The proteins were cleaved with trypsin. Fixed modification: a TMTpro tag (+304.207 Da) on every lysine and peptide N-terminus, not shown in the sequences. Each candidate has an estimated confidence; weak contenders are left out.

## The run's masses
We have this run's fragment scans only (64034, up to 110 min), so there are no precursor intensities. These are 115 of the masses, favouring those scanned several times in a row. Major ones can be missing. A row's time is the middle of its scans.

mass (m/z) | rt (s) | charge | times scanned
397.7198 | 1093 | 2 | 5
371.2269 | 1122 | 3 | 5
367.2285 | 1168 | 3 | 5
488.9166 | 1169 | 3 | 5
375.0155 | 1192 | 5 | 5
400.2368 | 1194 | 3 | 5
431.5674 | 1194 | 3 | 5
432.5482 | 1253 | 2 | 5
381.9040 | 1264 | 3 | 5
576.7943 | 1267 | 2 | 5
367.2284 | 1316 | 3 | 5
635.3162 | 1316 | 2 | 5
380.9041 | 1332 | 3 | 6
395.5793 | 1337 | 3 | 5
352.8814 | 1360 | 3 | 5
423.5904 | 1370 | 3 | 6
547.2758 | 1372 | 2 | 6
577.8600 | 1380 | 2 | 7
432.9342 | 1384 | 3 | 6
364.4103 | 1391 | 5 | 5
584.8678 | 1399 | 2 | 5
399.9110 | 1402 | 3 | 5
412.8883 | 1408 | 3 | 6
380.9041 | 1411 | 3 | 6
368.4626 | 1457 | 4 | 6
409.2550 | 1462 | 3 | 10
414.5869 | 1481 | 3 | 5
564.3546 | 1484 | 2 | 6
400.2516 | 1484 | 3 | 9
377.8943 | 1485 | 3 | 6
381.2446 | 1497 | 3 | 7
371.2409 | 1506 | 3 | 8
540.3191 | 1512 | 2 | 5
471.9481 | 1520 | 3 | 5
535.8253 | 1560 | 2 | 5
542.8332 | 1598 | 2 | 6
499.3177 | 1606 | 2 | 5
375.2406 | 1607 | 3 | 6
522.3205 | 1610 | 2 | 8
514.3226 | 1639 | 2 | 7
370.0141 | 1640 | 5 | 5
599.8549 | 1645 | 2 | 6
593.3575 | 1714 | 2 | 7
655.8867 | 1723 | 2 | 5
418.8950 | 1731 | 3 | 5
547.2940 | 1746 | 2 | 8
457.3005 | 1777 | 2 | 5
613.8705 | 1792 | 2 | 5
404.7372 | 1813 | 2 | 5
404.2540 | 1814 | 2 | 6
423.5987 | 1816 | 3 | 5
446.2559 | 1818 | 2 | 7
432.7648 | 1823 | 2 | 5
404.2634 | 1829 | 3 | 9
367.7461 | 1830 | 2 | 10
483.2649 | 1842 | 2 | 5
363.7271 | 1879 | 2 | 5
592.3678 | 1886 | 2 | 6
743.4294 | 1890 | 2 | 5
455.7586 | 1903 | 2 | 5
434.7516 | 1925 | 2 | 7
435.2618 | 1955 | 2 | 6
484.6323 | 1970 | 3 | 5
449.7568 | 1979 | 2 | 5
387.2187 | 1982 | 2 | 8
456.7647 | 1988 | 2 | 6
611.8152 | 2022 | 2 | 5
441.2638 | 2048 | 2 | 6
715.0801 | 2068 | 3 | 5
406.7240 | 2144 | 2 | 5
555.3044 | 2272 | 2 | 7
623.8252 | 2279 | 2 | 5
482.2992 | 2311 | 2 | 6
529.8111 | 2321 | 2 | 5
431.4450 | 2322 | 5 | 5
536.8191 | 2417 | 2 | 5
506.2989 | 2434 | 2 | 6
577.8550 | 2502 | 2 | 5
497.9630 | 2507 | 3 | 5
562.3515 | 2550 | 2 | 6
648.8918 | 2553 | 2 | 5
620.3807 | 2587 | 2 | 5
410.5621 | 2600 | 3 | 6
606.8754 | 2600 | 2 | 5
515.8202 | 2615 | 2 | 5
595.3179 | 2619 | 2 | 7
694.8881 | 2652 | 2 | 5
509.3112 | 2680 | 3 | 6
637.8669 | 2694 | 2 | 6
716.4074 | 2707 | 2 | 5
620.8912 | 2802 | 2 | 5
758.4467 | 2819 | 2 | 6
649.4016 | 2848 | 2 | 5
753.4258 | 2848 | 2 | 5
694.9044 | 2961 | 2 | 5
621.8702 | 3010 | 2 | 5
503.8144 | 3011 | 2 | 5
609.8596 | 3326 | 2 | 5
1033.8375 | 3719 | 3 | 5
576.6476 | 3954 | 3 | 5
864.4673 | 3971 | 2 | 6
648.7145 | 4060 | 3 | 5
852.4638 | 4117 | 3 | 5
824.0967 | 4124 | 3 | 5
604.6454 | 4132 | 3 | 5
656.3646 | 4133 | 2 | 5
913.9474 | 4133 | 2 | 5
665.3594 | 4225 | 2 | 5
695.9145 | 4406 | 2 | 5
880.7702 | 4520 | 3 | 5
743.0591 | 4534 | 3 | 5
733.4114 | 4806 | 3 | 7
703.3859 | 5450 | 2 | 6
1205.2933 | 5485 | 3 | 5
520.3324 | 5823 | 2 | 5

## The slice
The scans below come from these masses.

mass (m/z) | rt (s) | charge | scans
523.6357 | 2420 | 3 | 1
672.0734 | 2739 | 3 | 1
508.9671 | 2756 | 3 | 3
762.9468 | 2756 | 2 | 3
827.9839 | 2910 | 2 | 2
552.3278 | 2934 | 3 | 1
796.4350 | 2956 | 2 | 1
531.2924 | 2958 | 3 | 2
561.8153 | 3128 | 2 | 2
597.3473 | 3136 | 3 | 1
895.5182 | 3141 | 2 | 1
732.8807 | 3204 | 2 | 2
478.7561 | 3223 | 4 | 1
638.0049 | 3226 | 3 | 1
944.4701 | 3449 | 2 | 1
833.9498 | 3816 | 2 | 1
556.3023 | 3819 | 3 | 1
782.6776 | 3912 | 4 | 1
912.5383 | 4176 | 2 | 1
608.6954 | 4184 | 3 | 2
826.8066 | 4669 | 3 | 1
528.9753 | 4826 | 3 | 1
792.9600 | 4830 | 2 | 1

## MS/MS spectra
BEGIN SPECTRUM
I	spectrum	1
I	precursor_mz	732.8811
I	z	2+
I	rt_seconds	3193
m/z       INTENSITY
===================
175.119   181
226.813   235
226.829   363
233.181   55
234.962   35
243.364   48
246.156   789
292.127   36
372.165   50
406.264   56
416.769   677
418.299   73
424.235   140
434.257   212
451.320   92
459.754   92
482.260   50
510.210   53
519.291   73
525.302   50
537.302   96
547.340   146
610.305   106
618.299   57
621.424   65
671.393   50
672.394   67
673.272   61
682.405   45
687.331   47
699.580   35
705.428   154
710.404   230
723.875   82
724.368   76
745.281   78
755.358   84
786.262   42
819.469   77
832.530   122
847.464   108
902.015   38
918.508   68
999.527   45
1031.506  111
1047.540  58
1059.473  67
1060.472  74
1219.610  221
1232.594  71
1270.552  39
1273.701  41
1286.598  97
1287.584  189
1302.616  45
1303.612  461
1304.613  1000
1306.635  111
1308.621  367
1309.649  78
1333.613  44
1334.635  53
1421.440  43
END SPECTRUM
Annotated peaks: y1 (175.119), y2 (246.156), y5 (618.299), y6 (755.358), y8 (1031.506), b1 (434.257), b2 (547.340), b3 (710.404), b4 (847.464), b4++ (424.235), b5 (918.508), b5++ (459.754), b7 (1219.610), b7++ (610.305), a1 (406.264), a3 (682.405), a4 (819.469), precursor-H2O++ (723.875), precursor-NH3++ (724.368), int. YHA (372.165), int. HAWD (510.210)
Best match: EIYHAWDAR, 99%

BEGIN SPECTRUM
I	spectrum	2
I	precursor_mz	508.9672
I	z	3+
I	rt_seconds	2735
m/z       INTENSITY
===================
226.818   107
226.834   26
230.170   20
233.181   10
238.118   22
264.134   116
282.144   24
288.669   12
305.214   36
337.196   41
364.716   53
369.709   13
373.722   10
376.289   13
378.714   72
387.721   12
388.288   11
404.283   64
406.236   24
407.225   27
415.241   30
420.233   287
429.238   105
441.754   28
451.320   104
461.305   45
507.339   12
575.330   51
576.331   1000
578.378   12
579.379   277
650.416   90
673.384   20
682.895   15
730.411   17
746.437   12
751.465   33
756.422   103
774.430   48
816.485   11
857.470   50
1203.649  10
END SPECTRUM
Annotated peaks: y1 (451.320), y3 (579.379), y4 (650.416), y5 (751.465), b1 (404.283), b2 (461.305), b3 (576.331), b4 (673.384), b5 (774.430), b5-H2O (756.422), b6-H2O (857.470), a1 (376.289), a5 (746.437), intact tag (305.214)
Best match: VGDPTTAAGK, 99%

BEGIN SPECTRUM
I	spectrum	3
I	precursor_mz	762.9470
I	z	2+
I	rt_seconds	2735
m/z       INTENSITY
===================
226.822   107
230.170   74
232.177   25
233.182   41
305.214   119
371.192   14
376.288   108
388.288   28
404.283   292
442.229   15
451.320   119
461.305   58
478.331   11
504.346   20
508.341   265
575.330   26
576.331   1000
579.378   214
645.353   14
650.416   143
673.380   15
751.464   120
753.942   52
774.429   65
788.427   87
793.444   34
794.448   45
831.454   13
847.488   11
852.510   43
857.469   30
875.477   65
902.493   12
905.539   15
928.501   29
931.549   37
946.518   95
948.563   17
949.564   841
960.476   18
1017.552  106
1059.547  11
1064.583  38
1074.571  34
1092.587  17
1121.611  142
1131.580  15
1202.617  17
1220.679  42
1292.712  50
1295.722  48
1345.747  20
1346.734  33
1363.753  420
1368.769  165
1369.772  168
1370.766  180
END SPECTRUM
Same neutral mass as scan 2, at another charge and at about the same time. Recurring here: that scan's b2, b3, b4, b5, y1, y3, y4 and y5.
Annotated peaks: y1 (451.320), y2 (508.341), y3 (579.378), y4 (650.416), y5 (751.464), y6 (852.510), y7 (949.564), y8 (1064.583), y9 (1121.611), b1 (404.283), b2 (461.305), b3 (576.331), b4 (673.380), b5 (774.429), b6 (875.477), b7 (946.518), b8 (1017.552), b9 (1074.571), y7-H2O (931.549), b6-H2O (857.469), b7-H2O (928.501), a1 (376.288), a6 (847.488), precursor-H2O++ (753.942), int. PTTA (371.192), int. PTTAA (442.229), intact tag (305.214)
Best match: VGDPTTAAGK, 99%

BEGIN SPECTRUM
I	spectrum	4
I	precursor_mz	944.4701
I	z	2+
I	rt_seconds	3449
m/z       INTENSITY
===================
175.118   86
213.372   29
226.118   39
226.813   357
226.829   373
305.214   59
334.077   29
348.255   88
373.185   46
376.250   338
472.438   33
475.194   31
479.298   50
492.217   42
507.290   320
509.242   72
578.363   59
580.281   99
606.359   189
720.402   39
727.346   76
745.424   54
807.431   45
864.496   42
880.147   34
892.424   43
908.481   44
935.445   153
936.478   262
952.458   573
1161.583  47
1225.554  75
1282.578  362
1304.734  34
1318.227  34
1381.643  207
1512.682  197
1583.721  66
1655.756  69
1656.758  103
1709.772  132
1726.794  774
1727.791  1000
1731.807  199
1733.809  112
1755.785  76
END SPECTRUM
Annotated peaks: y1 (175.118), y4 (509.242), y5 (580.281), y6 (727.346), y8 (952.458), y11 (1225.554), y12 (1282.578), y13 (1381.643), y14 (1512.682), b1 (376.250), b2 (507.290), b3 (606.359), b5 (720.402), b6 (807.431), b7 (936.478), b9 (1161.583), y4-NH3 (492.217), a1 (348.255), a2 (479.298), a3 (578.363), a7 (908.481), int. PQ (226.118), int. PQF (373.185), intact tag (305.214)
Best match: AMVGGSEPQFAGYNR, 99%

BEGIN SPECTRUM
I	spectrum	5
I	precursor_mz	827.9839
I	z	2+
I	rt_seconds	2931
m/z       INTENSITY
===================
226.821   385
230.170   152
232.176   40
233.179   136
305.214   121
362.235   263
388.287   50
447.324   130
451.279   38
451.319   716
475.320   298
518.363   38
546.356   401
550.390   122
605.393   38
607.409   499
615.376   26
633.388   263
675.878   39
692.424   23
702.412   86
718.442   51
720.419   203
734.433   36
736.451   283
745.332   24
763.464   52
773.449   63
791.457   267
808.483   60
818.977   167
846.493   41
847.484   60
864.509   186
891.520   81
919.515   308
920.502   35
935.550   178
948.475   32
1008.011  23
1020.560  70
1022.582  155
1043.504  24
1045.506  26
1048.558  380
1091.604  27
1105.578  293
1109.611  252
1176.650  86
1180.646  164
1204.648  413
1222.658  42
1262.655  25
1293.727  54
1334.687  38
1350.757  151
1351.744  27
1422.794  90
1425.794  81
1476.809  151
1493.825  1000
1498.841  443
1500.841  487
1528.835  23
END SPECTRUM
Annotated peaks: y1 (451.319), y2 (550.390), y3 (607.409), y4 (736.451), y5 (864.509), y6 (935.550), y7 (1022.582), y8 (1109.611), y9 (1180.646), y10 (1293.727), b1 (362.235), b2 (475.320), b3 (546.356), b4 (633.388), b5 (720.419), b6 (791.457), b7 (919.515), b8 (1048.558), b9 (1105.578), b10 (1204.648), y4-H2O (718.442), y5-H2O (846.493), y5-NH3 (847.484), y8-H2O (1091.604), b4-H2O (615.376), b5-H2O (702.412), b6-H2O (773.449), a2 (447.324), a3 (518.363), a4 (605.393), a5 (692.424), a6 (763.464), a7 (891.520), a8 (1020.560), a10 (1176.650), precursor-H2O++ (818.977), intact tag (305.214)
Best match: GLASSAQEGVK, 99%

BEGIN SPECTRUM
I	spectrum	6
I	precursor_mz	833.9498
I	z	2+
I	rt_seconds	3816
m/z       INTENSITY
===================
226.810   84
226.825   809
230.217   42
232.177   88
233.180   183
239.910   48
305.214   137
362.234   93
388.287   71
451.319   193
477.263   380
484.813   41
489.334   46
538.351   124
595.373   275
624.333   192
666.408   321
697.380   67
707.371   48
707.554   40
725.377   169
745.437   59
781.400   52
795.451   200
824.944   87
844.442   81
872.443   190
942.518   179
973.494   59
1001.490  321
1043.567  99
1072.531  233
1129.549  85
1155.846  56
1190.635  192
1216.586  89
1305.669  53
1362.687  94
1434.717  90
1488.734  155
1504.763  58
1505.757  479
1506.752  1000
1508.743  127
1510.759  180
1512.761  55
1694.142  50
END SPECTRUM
Annotated peaks: y1 (451.319), y2 (538.351), y3 (595.373), y4 (666.408), y5 (795.451), y6 (942.518), y7 (1043.567), y8 (1190.635), y9 (1305.669), b1 (362.234), b2 (477.263), b3 (624.333), b4 (725.377), b5 (872.443), b6 (1001.490), b7 (1072.531), b8 (1129.549), b9 (1216.586), b4-H2O (707.371), a4 (697.380), a6 (973.494), precursor-H2O++ (824.944), intact tag (305.214)
Best match: GDFTFEAGSK, 99%

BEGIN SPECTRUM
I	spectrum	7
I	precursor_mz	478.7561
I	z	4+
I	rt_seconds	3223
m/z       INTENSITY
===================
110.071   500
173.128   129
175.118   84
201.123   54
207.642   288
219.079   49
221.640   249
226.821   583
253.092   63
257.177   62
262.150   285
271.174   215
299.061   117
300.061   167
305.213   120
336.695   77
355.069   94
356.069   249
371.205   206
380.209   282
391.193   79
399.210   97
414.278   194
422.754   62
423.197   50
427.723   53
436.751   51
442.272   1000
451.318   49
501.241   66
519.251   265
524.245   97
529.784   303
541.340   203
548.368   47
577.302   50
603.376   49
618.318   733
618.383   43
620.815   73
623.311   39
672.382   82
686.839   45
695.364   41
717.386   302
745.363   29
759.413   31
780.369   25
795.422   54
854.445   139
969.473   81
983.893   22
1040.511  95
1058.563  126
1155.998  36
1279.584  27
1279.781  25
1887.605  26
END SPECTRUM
Annotated peaks: y1 (175.118), y2 (262.150), y3 (391.193), y4 (519.251), y5 (618.318), y6 (717.386), y7 (854.445), y7++ (427.723), y8 (969.473), y9 (1040.511), y10++ (577.302), y11++ (620.815), b1 (442.272), b1++ (221.640), b2 (541.340), b2++ (271.174), b3 (672.382), b3++ (336.695), b4 (759.413), b4++ (380.209), b5++ (436.751), b7 (1058.563), b7++ (529.784), b8+++ (399.210), y4-H2O (501.241), b4-H2O++ (371.205), a1 (414.278), int. SI-CO (173.128), int. SI (201.123), int. MS (219.079), int. DH (253.092), int. ADHV (423.197), Imm-H (110.071), intact tag (305.213)
Best match: HVMSIADHVVQESR, 99%

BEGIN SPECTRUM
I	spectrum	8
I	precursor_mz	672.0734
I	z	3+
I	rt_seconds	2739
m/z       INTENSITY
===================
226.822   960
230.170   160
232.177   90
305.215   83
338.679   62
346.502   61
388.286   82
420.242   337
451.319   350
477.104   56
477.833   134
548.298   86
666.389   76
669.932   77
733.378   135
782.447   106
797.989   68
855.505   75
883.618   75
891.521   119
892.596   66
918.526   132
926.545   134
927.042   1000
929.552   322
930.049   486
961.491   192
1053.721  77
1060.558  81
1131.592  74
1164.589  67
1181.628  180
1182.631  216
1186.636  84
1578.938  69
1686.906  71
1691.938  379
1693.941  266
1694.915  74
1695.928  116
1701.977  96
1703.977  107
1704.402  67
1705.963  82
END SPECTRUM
Annotated peaks: y1 (451.319), y2 (883.618), y3++ (477.833), y4 (1053.721), y7++ (669.932), y9++ (797.989), b1 (420.242), b2 (548.298), b4 (733.378), b6 (961.491), b7 (1060.558), b8 (1131.592), b9++ (782.447), intact tag (305.215)
Best match: DQQGVEVAKK, 99%

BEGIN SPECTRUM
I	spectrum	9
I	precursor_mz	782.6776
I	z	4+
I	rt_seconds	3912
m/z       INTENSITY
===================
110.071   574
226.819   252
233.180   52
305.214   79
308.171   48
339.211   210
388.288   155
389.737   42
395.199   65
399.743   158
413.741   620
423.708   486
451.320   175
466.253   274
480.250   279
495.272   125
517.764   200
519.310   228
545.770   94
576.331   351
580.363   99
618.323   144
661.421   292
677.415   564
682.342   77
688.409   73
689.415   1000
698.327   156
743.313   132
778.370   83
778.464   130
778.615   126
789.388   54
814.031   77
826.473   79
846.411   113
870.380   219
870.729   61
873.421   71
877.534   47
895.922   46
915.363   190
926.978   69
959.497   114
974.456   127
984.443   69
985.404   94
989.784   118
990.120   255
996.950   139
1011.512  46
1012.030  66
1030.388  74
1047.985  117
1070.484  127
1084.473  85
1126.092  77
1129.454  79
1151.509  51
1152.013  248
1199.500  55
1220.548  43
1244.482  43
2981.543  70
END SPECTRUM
Annotated peaks: y1 (451.320), y2 (580.363), y3 (677.415), y3++ (339.211), y4 (778.464), y4++ (389.737), y5 (877.534), b4 (789.388), b4++ (395.199), b5 (846.411), b5++ (423.708), b6 (959.497), b6++ (480.250), b7++ (545.770), b11++ (926.978), b11+++ (618.323), b13++ (1012.030), b15++ (1126.092), y6-NH3++ (495.272), Imm-H (110.071), intact tag (305.214)
Best match: HSMEGIMTNDKVAVEVTPEK, 99%

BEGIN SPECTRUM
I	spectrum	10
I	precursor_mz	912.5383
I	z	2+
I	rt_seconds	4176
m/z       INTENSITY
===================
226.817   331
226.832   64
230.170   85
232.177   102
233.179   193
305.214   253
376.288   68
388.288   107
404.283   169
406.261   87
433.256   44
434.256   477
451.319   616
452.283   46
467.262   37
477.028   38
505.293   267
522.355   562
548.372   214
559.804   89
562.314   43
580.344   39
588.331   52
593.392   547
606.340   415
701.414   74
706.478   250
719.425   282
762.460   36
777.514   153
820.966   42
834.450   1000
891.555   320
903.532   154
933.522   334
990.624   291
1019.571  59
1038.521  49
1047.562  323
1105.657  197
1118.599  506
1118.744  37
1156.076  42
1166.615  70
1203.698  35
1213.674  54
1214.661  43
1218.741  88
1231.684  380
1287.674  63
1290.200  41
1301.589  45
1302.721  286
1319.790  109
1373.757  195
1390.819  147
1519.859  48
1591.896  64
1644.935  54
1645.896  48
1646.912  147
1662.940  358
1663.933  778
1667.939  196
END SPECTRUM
Annotated peaks: y1 (451.319), y2 (522.355), y3 (593.392), y4 (706.478), y5 (777.514), y6 (891.555), y7 (990.624), y8 (1105.657), y9 (1218.741), y10 (1319.790), y11 (1390.819), b1 (434.256), b2 (505.293), b3 (606.340), b4 (719.425), b5 (834.450), b6 (933.522), b7 (1047.562), b8 (1118.599), b9 (1231.684), b10 (1302.721), b11 (1373.757), b3-H2O (588.331), b4-H2O (701.414), b9-H2O (1213.674), b9-NH3 (1214.661), a1 (406.261), a7 (1019.571), precursor-H2O++ (903.532), intact tag (305.214)
Best match: EATIDVNALAAK, 99%

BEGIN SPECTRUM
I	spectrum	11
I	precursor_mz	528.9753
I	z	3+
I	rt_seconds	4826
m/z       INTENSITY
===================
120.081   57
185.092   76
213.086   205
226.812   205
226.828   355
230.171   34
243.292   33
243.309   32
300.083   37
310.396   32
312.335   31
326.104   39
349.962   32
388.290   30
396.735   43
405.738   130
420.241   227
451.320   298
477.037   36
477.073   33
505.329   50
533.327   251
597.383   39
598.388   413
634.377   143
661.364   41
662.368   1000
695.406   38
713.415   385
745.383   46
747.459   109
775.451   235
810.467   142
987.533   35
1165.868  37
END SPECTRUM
Annotated peaks: y1 (451.320), y2 (598.388), y3 (713.415), y4 (810.467), y4++ (405.738), b1 (420.241), b2 (533.327), b3 (662.368), b4 (775.451), b6 (987.533), y3-H2O (695.406), y4-H2O++ (396.735), a2 (505.329), a3 (634.377), a4 (747.459), int. PD-CO (185.092), int. PD (213.086), Imm-F (120.081)
Best match: DLELPDFK, 99%

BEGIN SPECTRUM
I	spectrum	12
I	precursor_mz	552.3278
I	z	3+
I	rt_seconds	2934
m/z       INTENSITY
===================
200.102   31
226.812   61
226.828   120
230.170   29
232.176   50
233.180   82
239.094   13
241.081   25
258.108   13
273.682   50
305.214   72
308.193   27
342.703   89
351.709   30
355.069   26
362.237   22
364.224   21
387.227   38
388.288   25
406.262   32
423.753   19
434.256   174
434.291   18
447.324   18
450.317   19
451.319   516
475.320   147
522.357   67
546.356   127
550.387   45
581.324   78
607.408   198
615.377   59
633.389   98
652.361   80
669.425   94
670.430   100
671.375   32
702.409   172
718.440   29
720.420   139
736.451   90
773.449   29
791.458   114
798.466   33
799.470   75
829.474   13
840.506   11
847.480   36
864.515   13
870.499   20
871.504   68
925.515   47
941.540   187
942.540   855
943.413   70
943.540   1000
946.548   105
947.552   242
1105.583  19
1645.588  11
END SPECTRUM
The same neutral mass as scan 5, in a different charge state and at about the same time. Shared peaks include that scan's b5, b6, b9, y1, y2, y3, y4 and y5.
Annotated peaks: y1 (451.319), y2 (550.387), y3 (607.408), y4 (736.451), y5 (864.515), b1 (362.237), b2 (475.320), b3 (546.356), b4 (633.389), b5 (720.420), b6 (791.458), b9 (1105.583), y1-NH3 (434.291), y4-H2O (718.440), y5-NH3 (847.480), y5-H2O++ (423.753), b4-H2O (615.377), b5-H2O (702.409), b6-H2O (773.449), a2 (447.324), intact tag (305.214)
Best match: GLASSAQEGVK, 99%

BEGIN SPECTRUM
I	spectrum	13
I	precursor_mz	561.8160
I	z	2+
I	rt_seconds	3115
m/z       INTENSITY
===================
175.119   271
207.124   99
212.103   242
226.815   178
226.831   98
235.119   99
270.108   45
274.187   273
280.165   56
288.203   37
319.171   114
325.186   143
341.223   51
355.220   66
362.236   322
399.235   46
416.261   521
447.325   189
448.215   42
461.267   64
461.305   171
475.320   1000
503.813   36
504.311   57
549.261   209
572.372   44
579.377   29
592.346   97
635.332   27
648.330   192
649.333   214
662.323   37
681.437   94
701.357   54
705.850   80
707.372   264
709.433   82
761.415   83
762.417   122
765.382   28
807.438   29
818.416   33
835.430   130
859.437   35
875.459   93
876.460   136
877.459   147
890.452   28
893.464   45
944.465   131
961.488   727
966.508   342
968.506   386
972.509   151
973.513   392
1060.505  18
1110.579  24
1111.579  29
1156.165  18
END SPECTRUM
Annotated peaks: y1 (175.119), y2 (288.203), y3 (416.261), y5 (662.323), b1 (362.236), b2 (461.305), b3 (592.346), b4 (707.372), b5 (835.430), y3-NH3 (399.235), a5 (807.438)
Best match: GVMDQLR, 99%
Probably mixed in: GIPHPNIVTESGR/3 at m/z 560.98, with y3 (319.171), y4 (448.215), b2 (475.320), y5 (549.261), b3 (572.372), y6 (648.330), b4 (709.433), y7 (761.415), y8 (875.459), y9 (972.509)

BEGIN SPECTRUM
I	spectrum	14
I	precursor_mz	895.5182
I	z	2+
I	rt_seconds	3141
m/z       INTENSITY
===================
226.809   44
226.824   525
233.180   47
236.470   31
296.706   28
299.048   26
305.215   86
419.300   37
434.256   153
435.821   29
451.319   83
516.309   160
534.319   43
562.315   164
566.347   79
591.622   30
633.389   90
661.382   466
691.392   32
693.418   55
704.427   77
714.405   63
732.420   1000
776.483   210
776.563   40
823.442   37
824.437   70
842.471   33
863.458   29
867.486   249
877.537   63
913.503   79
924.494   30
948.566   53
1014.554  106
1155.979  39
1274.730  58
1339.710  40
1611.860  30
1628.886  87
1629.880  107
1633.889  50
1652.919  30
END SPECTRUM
Annotated peaks: y1 (451.319), y2 (566.347), y4 (776.483), y5 (877.537), y6 (948.566), y9 (1274.730), b2 (516.309), b4 (714.405), b5 (842.471), b6 (913.503), b7 (1014.554), b10 (1339.710), intact tag (305.215)
Best match: PNPTQATPIDK, 99%

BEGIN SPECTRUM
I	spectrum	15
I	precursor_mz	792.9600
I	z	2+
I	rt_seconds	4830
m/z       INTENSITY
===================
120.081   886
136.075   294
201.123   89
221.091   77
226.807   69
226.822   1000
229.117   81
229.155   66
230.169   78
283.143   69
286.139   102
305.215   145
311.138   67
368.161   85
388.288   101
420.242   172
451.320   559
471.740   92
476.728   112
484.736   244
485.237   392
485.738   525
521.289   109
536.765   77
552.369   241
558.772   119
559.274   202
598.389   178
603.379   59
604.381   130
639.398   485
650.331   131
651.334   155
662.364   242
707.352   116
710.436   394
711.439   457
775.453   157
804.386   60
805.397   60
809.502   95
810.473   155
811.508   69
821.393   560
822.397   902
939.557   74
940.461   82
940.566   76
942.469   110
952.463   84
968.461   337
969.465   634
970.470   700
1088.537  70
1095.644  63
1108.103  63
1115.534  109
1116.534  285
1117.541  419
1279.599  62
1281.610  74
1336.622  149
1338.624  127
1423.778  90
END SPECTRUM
Same neutral mass as scan 11, at another charge and at about the same time. Shared peaks include that scan's b1, b3, b4, y1, y2 and y4.
Annotated peaks: y1 (451.320), y2 (598.389), y4 (810.473), b1 (420.242), b3 (662.364), b4 (775.453), Imm-F (120.081), intact tag (305.215)
Best match: DLELPDFK, 95%
Probably mixed in: SEEGNFFYGVEVASTK/3 at m/z 791.41, with b2 (521.289), y2 (552.369), y3 (639.398), b3 (650.331), b4 (707.352), y4 (710.436), y5 (809.502), b5 (821.393), b6 (968.461), b7 (1115.534)

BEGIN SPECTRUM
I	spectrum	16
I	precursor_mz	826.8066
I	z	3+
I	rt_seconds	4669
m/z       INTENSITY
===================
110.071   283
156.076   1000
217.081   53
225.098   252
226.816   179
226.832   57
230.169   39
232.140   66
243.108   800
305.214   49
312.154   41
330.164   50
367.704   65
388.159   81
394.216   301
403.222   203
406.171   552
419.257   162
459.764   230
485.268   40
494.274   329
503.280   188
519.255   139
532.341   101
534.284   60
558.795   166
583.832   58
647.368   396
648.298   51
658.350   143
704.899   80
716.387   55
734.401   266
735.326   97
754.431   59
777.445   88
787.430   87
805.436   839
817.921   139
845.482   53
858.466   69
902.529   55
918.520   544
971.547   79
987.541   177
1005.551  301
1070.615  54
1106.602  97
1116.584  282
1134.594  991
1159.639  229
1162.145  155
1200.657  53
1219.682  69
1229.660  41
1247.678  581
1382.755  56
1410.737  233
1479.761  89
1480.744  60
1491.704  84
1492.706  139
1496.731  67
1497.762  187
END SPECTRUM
Annotated peaks: y2 (232.140), y6 (658.350), y8 (858.466), y9 (971.547), y10 (1070.615), b1 (419.257), b2 (534.284), b5++ (583.832), b7++ (704.899), b8++ (754.431), b10-H2O++ (845.482), intact tag (305.214)
Best match: NDAEKIEVLSIPSIEGR, 90%
Probably mixed in: NLDSALSEIYSH/2 at m/z 826.93, with y1 (156.076), y2 (243.108), y3 (406.171), y4 (519.255), b2 (532.341), b3 (647.368), y5 (648.298), b4 (734.401), y6 (735.326), b5 (805.436), b6 (918.520), b7 (1005.551), b8 (1134.594), b9 (1247.678), b10 (1410.737)

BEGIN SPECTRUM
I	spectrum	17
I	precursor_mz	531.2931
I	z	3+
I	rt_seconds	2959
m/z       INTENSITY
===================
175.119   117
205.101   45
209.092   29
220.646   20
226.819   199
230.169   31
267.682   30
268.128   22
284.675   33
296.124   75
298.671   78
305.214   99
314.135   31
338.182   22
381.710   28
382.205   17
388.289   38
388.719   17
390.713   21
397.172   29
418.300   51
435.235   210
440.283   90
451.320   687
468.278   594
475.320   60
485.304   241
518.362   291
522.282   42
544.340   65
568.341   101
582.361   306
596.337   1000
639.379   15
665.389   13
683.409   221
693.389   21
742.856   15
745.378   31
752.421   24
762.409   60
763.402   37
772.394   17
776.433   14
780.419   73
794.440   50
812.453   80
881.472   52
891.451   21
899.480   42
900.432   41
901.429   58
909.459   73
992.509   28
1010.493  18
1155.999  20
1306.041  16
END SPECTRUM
Annotated peaks: y1 (451.320), y2 (582.361), y3 (683.409), y4 (812.453), y5 (899.480), b1 (468.278), b2 (596.337), b3 (693.389), b4 (780.419), b5 (909.459), y4-H2O (794.440), y5-H2O (881.472), b4-H2O (762.409), b4-NH3 (763.402), b5-H2O (891.451), b6-H2O (992.509), a1 (440.283), a2 (568.341), a3 (665.389), int. PSE-H2O (296.124), int. PSE (314.135), intact tag (305.214)
Best match: YQPSETMK, 99%

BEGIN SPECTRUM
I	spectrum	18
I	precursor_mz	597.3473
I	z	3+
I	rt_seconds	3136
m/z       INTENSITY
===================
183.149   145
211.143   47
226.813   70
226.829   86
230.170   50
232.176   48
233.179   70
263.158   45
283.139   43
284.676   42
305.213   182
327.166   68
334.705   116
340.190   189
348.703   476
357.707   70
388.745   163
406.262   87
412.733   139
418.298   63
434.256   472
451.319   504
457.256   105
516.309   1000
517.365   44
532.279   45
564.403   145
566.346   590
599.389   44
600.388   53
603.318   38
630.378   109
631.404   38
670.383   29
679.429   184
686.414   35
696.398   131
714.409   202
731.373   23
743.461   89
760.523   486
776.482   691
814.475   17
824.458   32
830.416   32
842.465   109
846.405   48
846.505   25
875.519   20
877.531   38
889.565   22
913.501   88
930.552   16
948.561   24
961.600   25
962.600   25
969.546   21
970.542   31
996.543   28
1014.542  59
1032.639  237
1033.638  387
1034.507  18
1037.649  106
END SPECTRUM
Same neutral mass as scan 14, at another charge and at about the same time. Shared peaks include that scan's b5, b6, b7, y1, y2, y4, y5 and y6.
Annotated peaks: y1 (451.319), y2 (566.346), y3 (679.429), y4 (776.482), y4++ (388.745), y5 (877.531), y6 (948.561), b2 (516.309), b4 (714.409), b5 (842.465), b6 (913.501), b7 (1014.542), y6-H2O (930.552), b4-H2O (696.398), b5-H2O (824.458), b7-H2O (996.543), a4 (686.414), a5 (814.475), int. PI-CO (183.149), int. PI (211.143), int. PTQ (327.166), intact tag (305.213)
Best match: PNPTQATPIDK, 99%

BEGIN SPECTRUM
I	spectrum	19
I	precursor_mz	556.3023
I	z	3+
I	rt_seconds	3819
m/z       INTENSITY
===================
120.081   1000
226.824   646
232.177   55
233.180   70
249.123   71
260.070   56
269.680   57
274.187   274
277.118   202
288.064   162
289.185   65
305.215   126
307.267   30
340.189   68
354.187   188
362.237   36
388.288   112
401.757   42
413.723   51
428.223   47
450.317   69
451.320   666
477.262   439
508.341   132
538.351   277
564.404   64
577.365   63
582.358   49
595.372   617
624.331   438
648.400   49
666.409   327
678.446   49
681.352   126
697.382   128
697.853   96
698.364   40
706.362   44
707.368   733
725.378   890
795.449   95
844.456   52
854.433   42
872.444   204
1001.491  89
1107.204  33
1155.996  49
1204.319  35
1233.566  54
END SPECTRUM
Same neutral mass as scan 6, in a different charge state and at about the same time. Recurring here: that scan's b4, b5, b6, y1, y2, y3, y4 and y5.
Annotated peaks: y1 (451.320), y2 (538.351), y2++ (269.680), y3 (595.372), y4 (666.409), y5 (795.449), b1 (362.237), b2 (477.262), b3 (624.331), b4 (725.378), b5 (872.444), b6 (1001.491), y3-H2O (577.365), y3-H2O++ (289.185), y4-H2O (648.400), b4-H2O (707.368), b5-H2O (854.433), a4 (697.382), a5 (844.456), int. FT (249.123), int. FE (277.118), Imm-F (120.081), intact tag (305.215)
Best match: GDFTFEAGSK, 99%

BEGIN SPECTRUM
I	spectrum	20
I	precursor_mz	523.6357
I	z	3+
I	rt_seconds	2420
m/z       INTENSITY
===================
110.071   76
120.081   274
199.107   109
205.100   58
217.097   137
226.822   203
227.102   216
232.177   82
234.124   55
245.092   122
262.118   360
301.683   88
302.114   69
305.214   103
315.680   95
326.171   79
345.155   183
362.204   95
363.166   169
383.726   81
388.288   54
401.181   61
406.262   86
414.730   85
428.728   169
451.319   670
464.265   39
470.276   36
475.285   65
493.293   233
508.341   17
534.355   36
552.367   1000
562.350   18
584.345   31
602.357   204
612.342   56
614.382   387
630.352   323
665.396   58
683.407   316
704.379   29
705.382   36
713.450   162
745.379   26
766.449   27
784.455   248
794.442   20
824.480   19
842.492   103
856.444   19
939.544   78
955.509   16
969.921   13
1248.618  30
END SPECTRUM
Annotated peaks: y1 (451.319), y2 (614.382), y3 (713.450), y4 (842.492), y5 (939.544), y5++ (470.276), b1 (406.262), b2 (493.293), b3 (630.352), b3++ (315.680), b5 (856.444), b5++ (428.728), b6 (955.509), y4-H2O (824.480), b2-H2O (475.285), b3-H2O (612.342), a3 (602.357), int. PEV (326.171), Imm-H (110.071), intact tag (305.214)
Best match: TSHPEVYK, 99%

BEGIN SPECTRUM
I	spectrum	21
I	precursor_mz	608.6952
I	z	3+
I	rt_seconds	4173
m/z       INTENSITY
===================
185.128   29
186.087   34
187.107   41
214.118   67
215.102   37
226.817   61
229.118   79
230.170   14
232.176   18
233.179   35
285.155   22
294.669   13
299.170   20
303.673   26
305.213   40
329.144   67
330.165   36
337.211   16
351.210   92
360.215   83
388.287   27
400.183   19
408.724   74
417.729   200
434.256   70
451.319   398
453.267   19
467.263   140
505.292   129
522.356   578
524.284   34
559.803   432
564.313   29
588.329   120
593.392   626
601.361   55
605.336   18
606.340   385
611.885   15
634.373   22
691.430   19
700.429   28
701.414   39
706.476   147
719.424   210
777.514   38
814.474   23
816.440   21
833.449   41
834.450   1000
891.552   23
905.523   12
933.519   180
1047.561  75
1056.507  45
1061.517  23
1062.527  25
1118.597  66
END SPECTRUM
The same neutral mass as scan 10, in a different charge state and at about the same time. Recurring here: scan 10's b7, b8, y1, y2, y3, y4, y5 and y6.
Annotated peaks: y1 (451.319), y2 (522.356), y3 (593.392), y4 (706.476), y5 (777.514), y6 (891.552), b1 (434.256), b2 (505.292), b3 (606.340), b4 (719.424), b5 (834.450), b6 (933.519), b7 (1047.561), b8 (1118.597), y9-NH3++ (601.361), b3-H2O (588.329), b4-H2O (701.414), b5-H2O (816.440), a4 (691.430), a6 (905.523), int. AL (185.128), int. NA (186.087), int. DV-CO (187.107), int. VN (214.118), int. DV (215.102), int. ID (229.118), int. VNA (285.155), int. NAL (299.170), int. DVN (329.144), int. TID (330.165), int. DVNA (400.183), intact tag (305.213)
Best match: EATIDVNALAAK, 99%

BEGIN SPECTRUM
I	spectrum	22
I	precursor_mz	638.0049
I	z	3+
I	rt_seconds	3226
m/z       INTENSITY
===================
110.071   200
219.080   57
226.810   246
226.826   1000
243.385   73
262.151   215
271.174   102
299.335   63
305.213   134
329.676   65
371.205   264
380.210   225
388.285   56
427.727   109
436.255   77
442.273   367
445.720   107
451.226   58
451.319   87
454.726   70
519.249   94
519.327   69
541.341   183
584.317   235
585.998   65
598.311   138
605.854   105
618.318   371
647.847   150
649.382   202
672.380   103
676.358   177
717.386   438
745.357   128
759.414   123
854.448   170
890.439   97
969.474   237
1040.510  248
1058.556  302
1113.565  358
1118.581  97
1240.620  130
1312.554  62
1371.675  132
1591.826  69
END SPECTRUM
Same neutral mass as scan 7, in a different charge state and at about the same time. Recurring here: scan 7's y2, y4, y5, y6, y7, y7++, y8 and y9.
Annotated peaks: y2 (262.151), y4 (519.249), y5 (618.318), y6 (717.386), y7 (854.448), y7++ (427.727), y8 (969.474), y9 (1040.510), y11 (1240.620), y12 (1371.675), b1 (442.273), b2 (541.341), b2++ (271.174), b3 (672.380), b4 (759.414), b4++ (380.210), b7 (1058.556), b8++ (598.311), b9++ (647.847), b4-H2O++ (371.205), int. MS (219.080), int. DHVV (451.226), Imm-H (110.071), intact tag (305.213)
Best match: HVMSIADHVVQESR, 99%

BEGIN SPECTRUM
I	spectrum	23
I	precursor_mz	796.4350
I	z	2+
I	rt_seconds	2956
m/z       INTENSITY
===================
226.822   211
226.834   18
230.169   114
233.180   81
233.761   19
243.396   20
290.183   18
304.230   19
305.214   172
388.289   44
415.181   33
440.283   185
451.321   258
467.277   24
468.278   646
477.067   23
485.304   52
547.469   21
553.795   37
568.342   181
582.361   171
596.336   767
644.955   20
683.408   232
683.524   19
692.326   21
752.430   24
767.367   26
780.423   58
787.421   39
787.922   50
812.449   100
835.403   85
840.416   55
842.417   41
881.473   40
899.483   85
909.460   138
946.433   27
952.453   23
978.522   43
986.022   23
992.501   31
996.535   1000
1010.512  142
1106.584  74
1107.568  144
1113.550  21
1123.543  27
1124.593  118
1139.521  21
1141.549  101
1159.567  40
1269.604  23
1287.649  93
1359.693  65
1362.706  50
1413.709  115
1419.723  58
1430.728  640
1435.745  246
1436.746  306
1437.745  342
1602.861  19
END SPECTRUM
The same neutral mass as scan 17, in a different charge state and at about the same time. Shared peaks include that scan's b2, b4, b5, y1, y2, y3, y4 and y5.
Annotated peaks: y1 (451.321), y2 (582.361), y3 (683.408), y4 (812.449), y5 (899.483), y6 (996.535), y7 (1124.593), b1 (468.278), b2 (596.336), b4 (780.423), b5 (909.460), b6 (1010.512), b7 (1141.549), y5-H2O (881.473), y6-H2O (978.522), y7-H2O (1106.584), y7-NH3 (1107.568), y7-H2O++ (553.795), b6-H2O (992.501), b7-H2O (1123.543), a1 (440.283), a2 (568.342), a4 (752.430), a7 (1113.550), precursor-NH3++ (787.922), int. PSET (415.181), intact tag (305.214)
Best match: YQPSETMK, 99%

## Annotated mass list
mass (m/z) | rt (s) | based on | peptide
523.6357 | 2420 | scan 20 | TSHPEVYK
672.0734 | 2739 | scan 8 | DQQGVEVAKK
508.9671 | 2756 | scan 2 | VGDPTTAAGK
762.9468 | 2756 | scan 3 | VGDPTTAAGK
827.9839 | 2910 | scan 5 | GLASSAQEGVK
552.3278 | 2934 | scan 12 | GLASSAQEGVK
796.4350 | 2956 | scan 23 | YQPSETMK
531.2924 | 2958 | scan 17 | YQPSETMK
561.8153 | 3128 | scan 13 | GVMDQLR
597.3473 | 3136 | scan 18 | PNPTQATPIDK
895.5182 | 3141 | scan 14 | PNPTQATPIDK
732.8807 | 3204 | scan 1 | EIYHAWDAR
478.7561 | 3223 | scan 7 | HVMSIADHVVQESR
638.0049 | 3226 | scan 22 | HVMSIADHVVQESR
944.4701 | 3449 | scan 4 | AMVGGSEPQFAGYNR
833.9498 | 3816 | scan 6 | GDFTFEAGSK
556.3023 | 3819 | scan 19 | GDFTFEAGSK
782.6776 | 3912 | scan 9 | HSMEGIMTNDKVAVEVTPEK
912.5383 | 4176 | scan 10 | EATIDVNALAAK
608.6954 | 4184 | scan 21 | EATIDVNALAAK
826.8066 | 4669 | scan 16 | NDAEKIEVLSIPSIEGR
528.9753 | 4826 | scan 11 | DLELPDFK
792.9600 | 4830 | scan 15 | DLELPDFK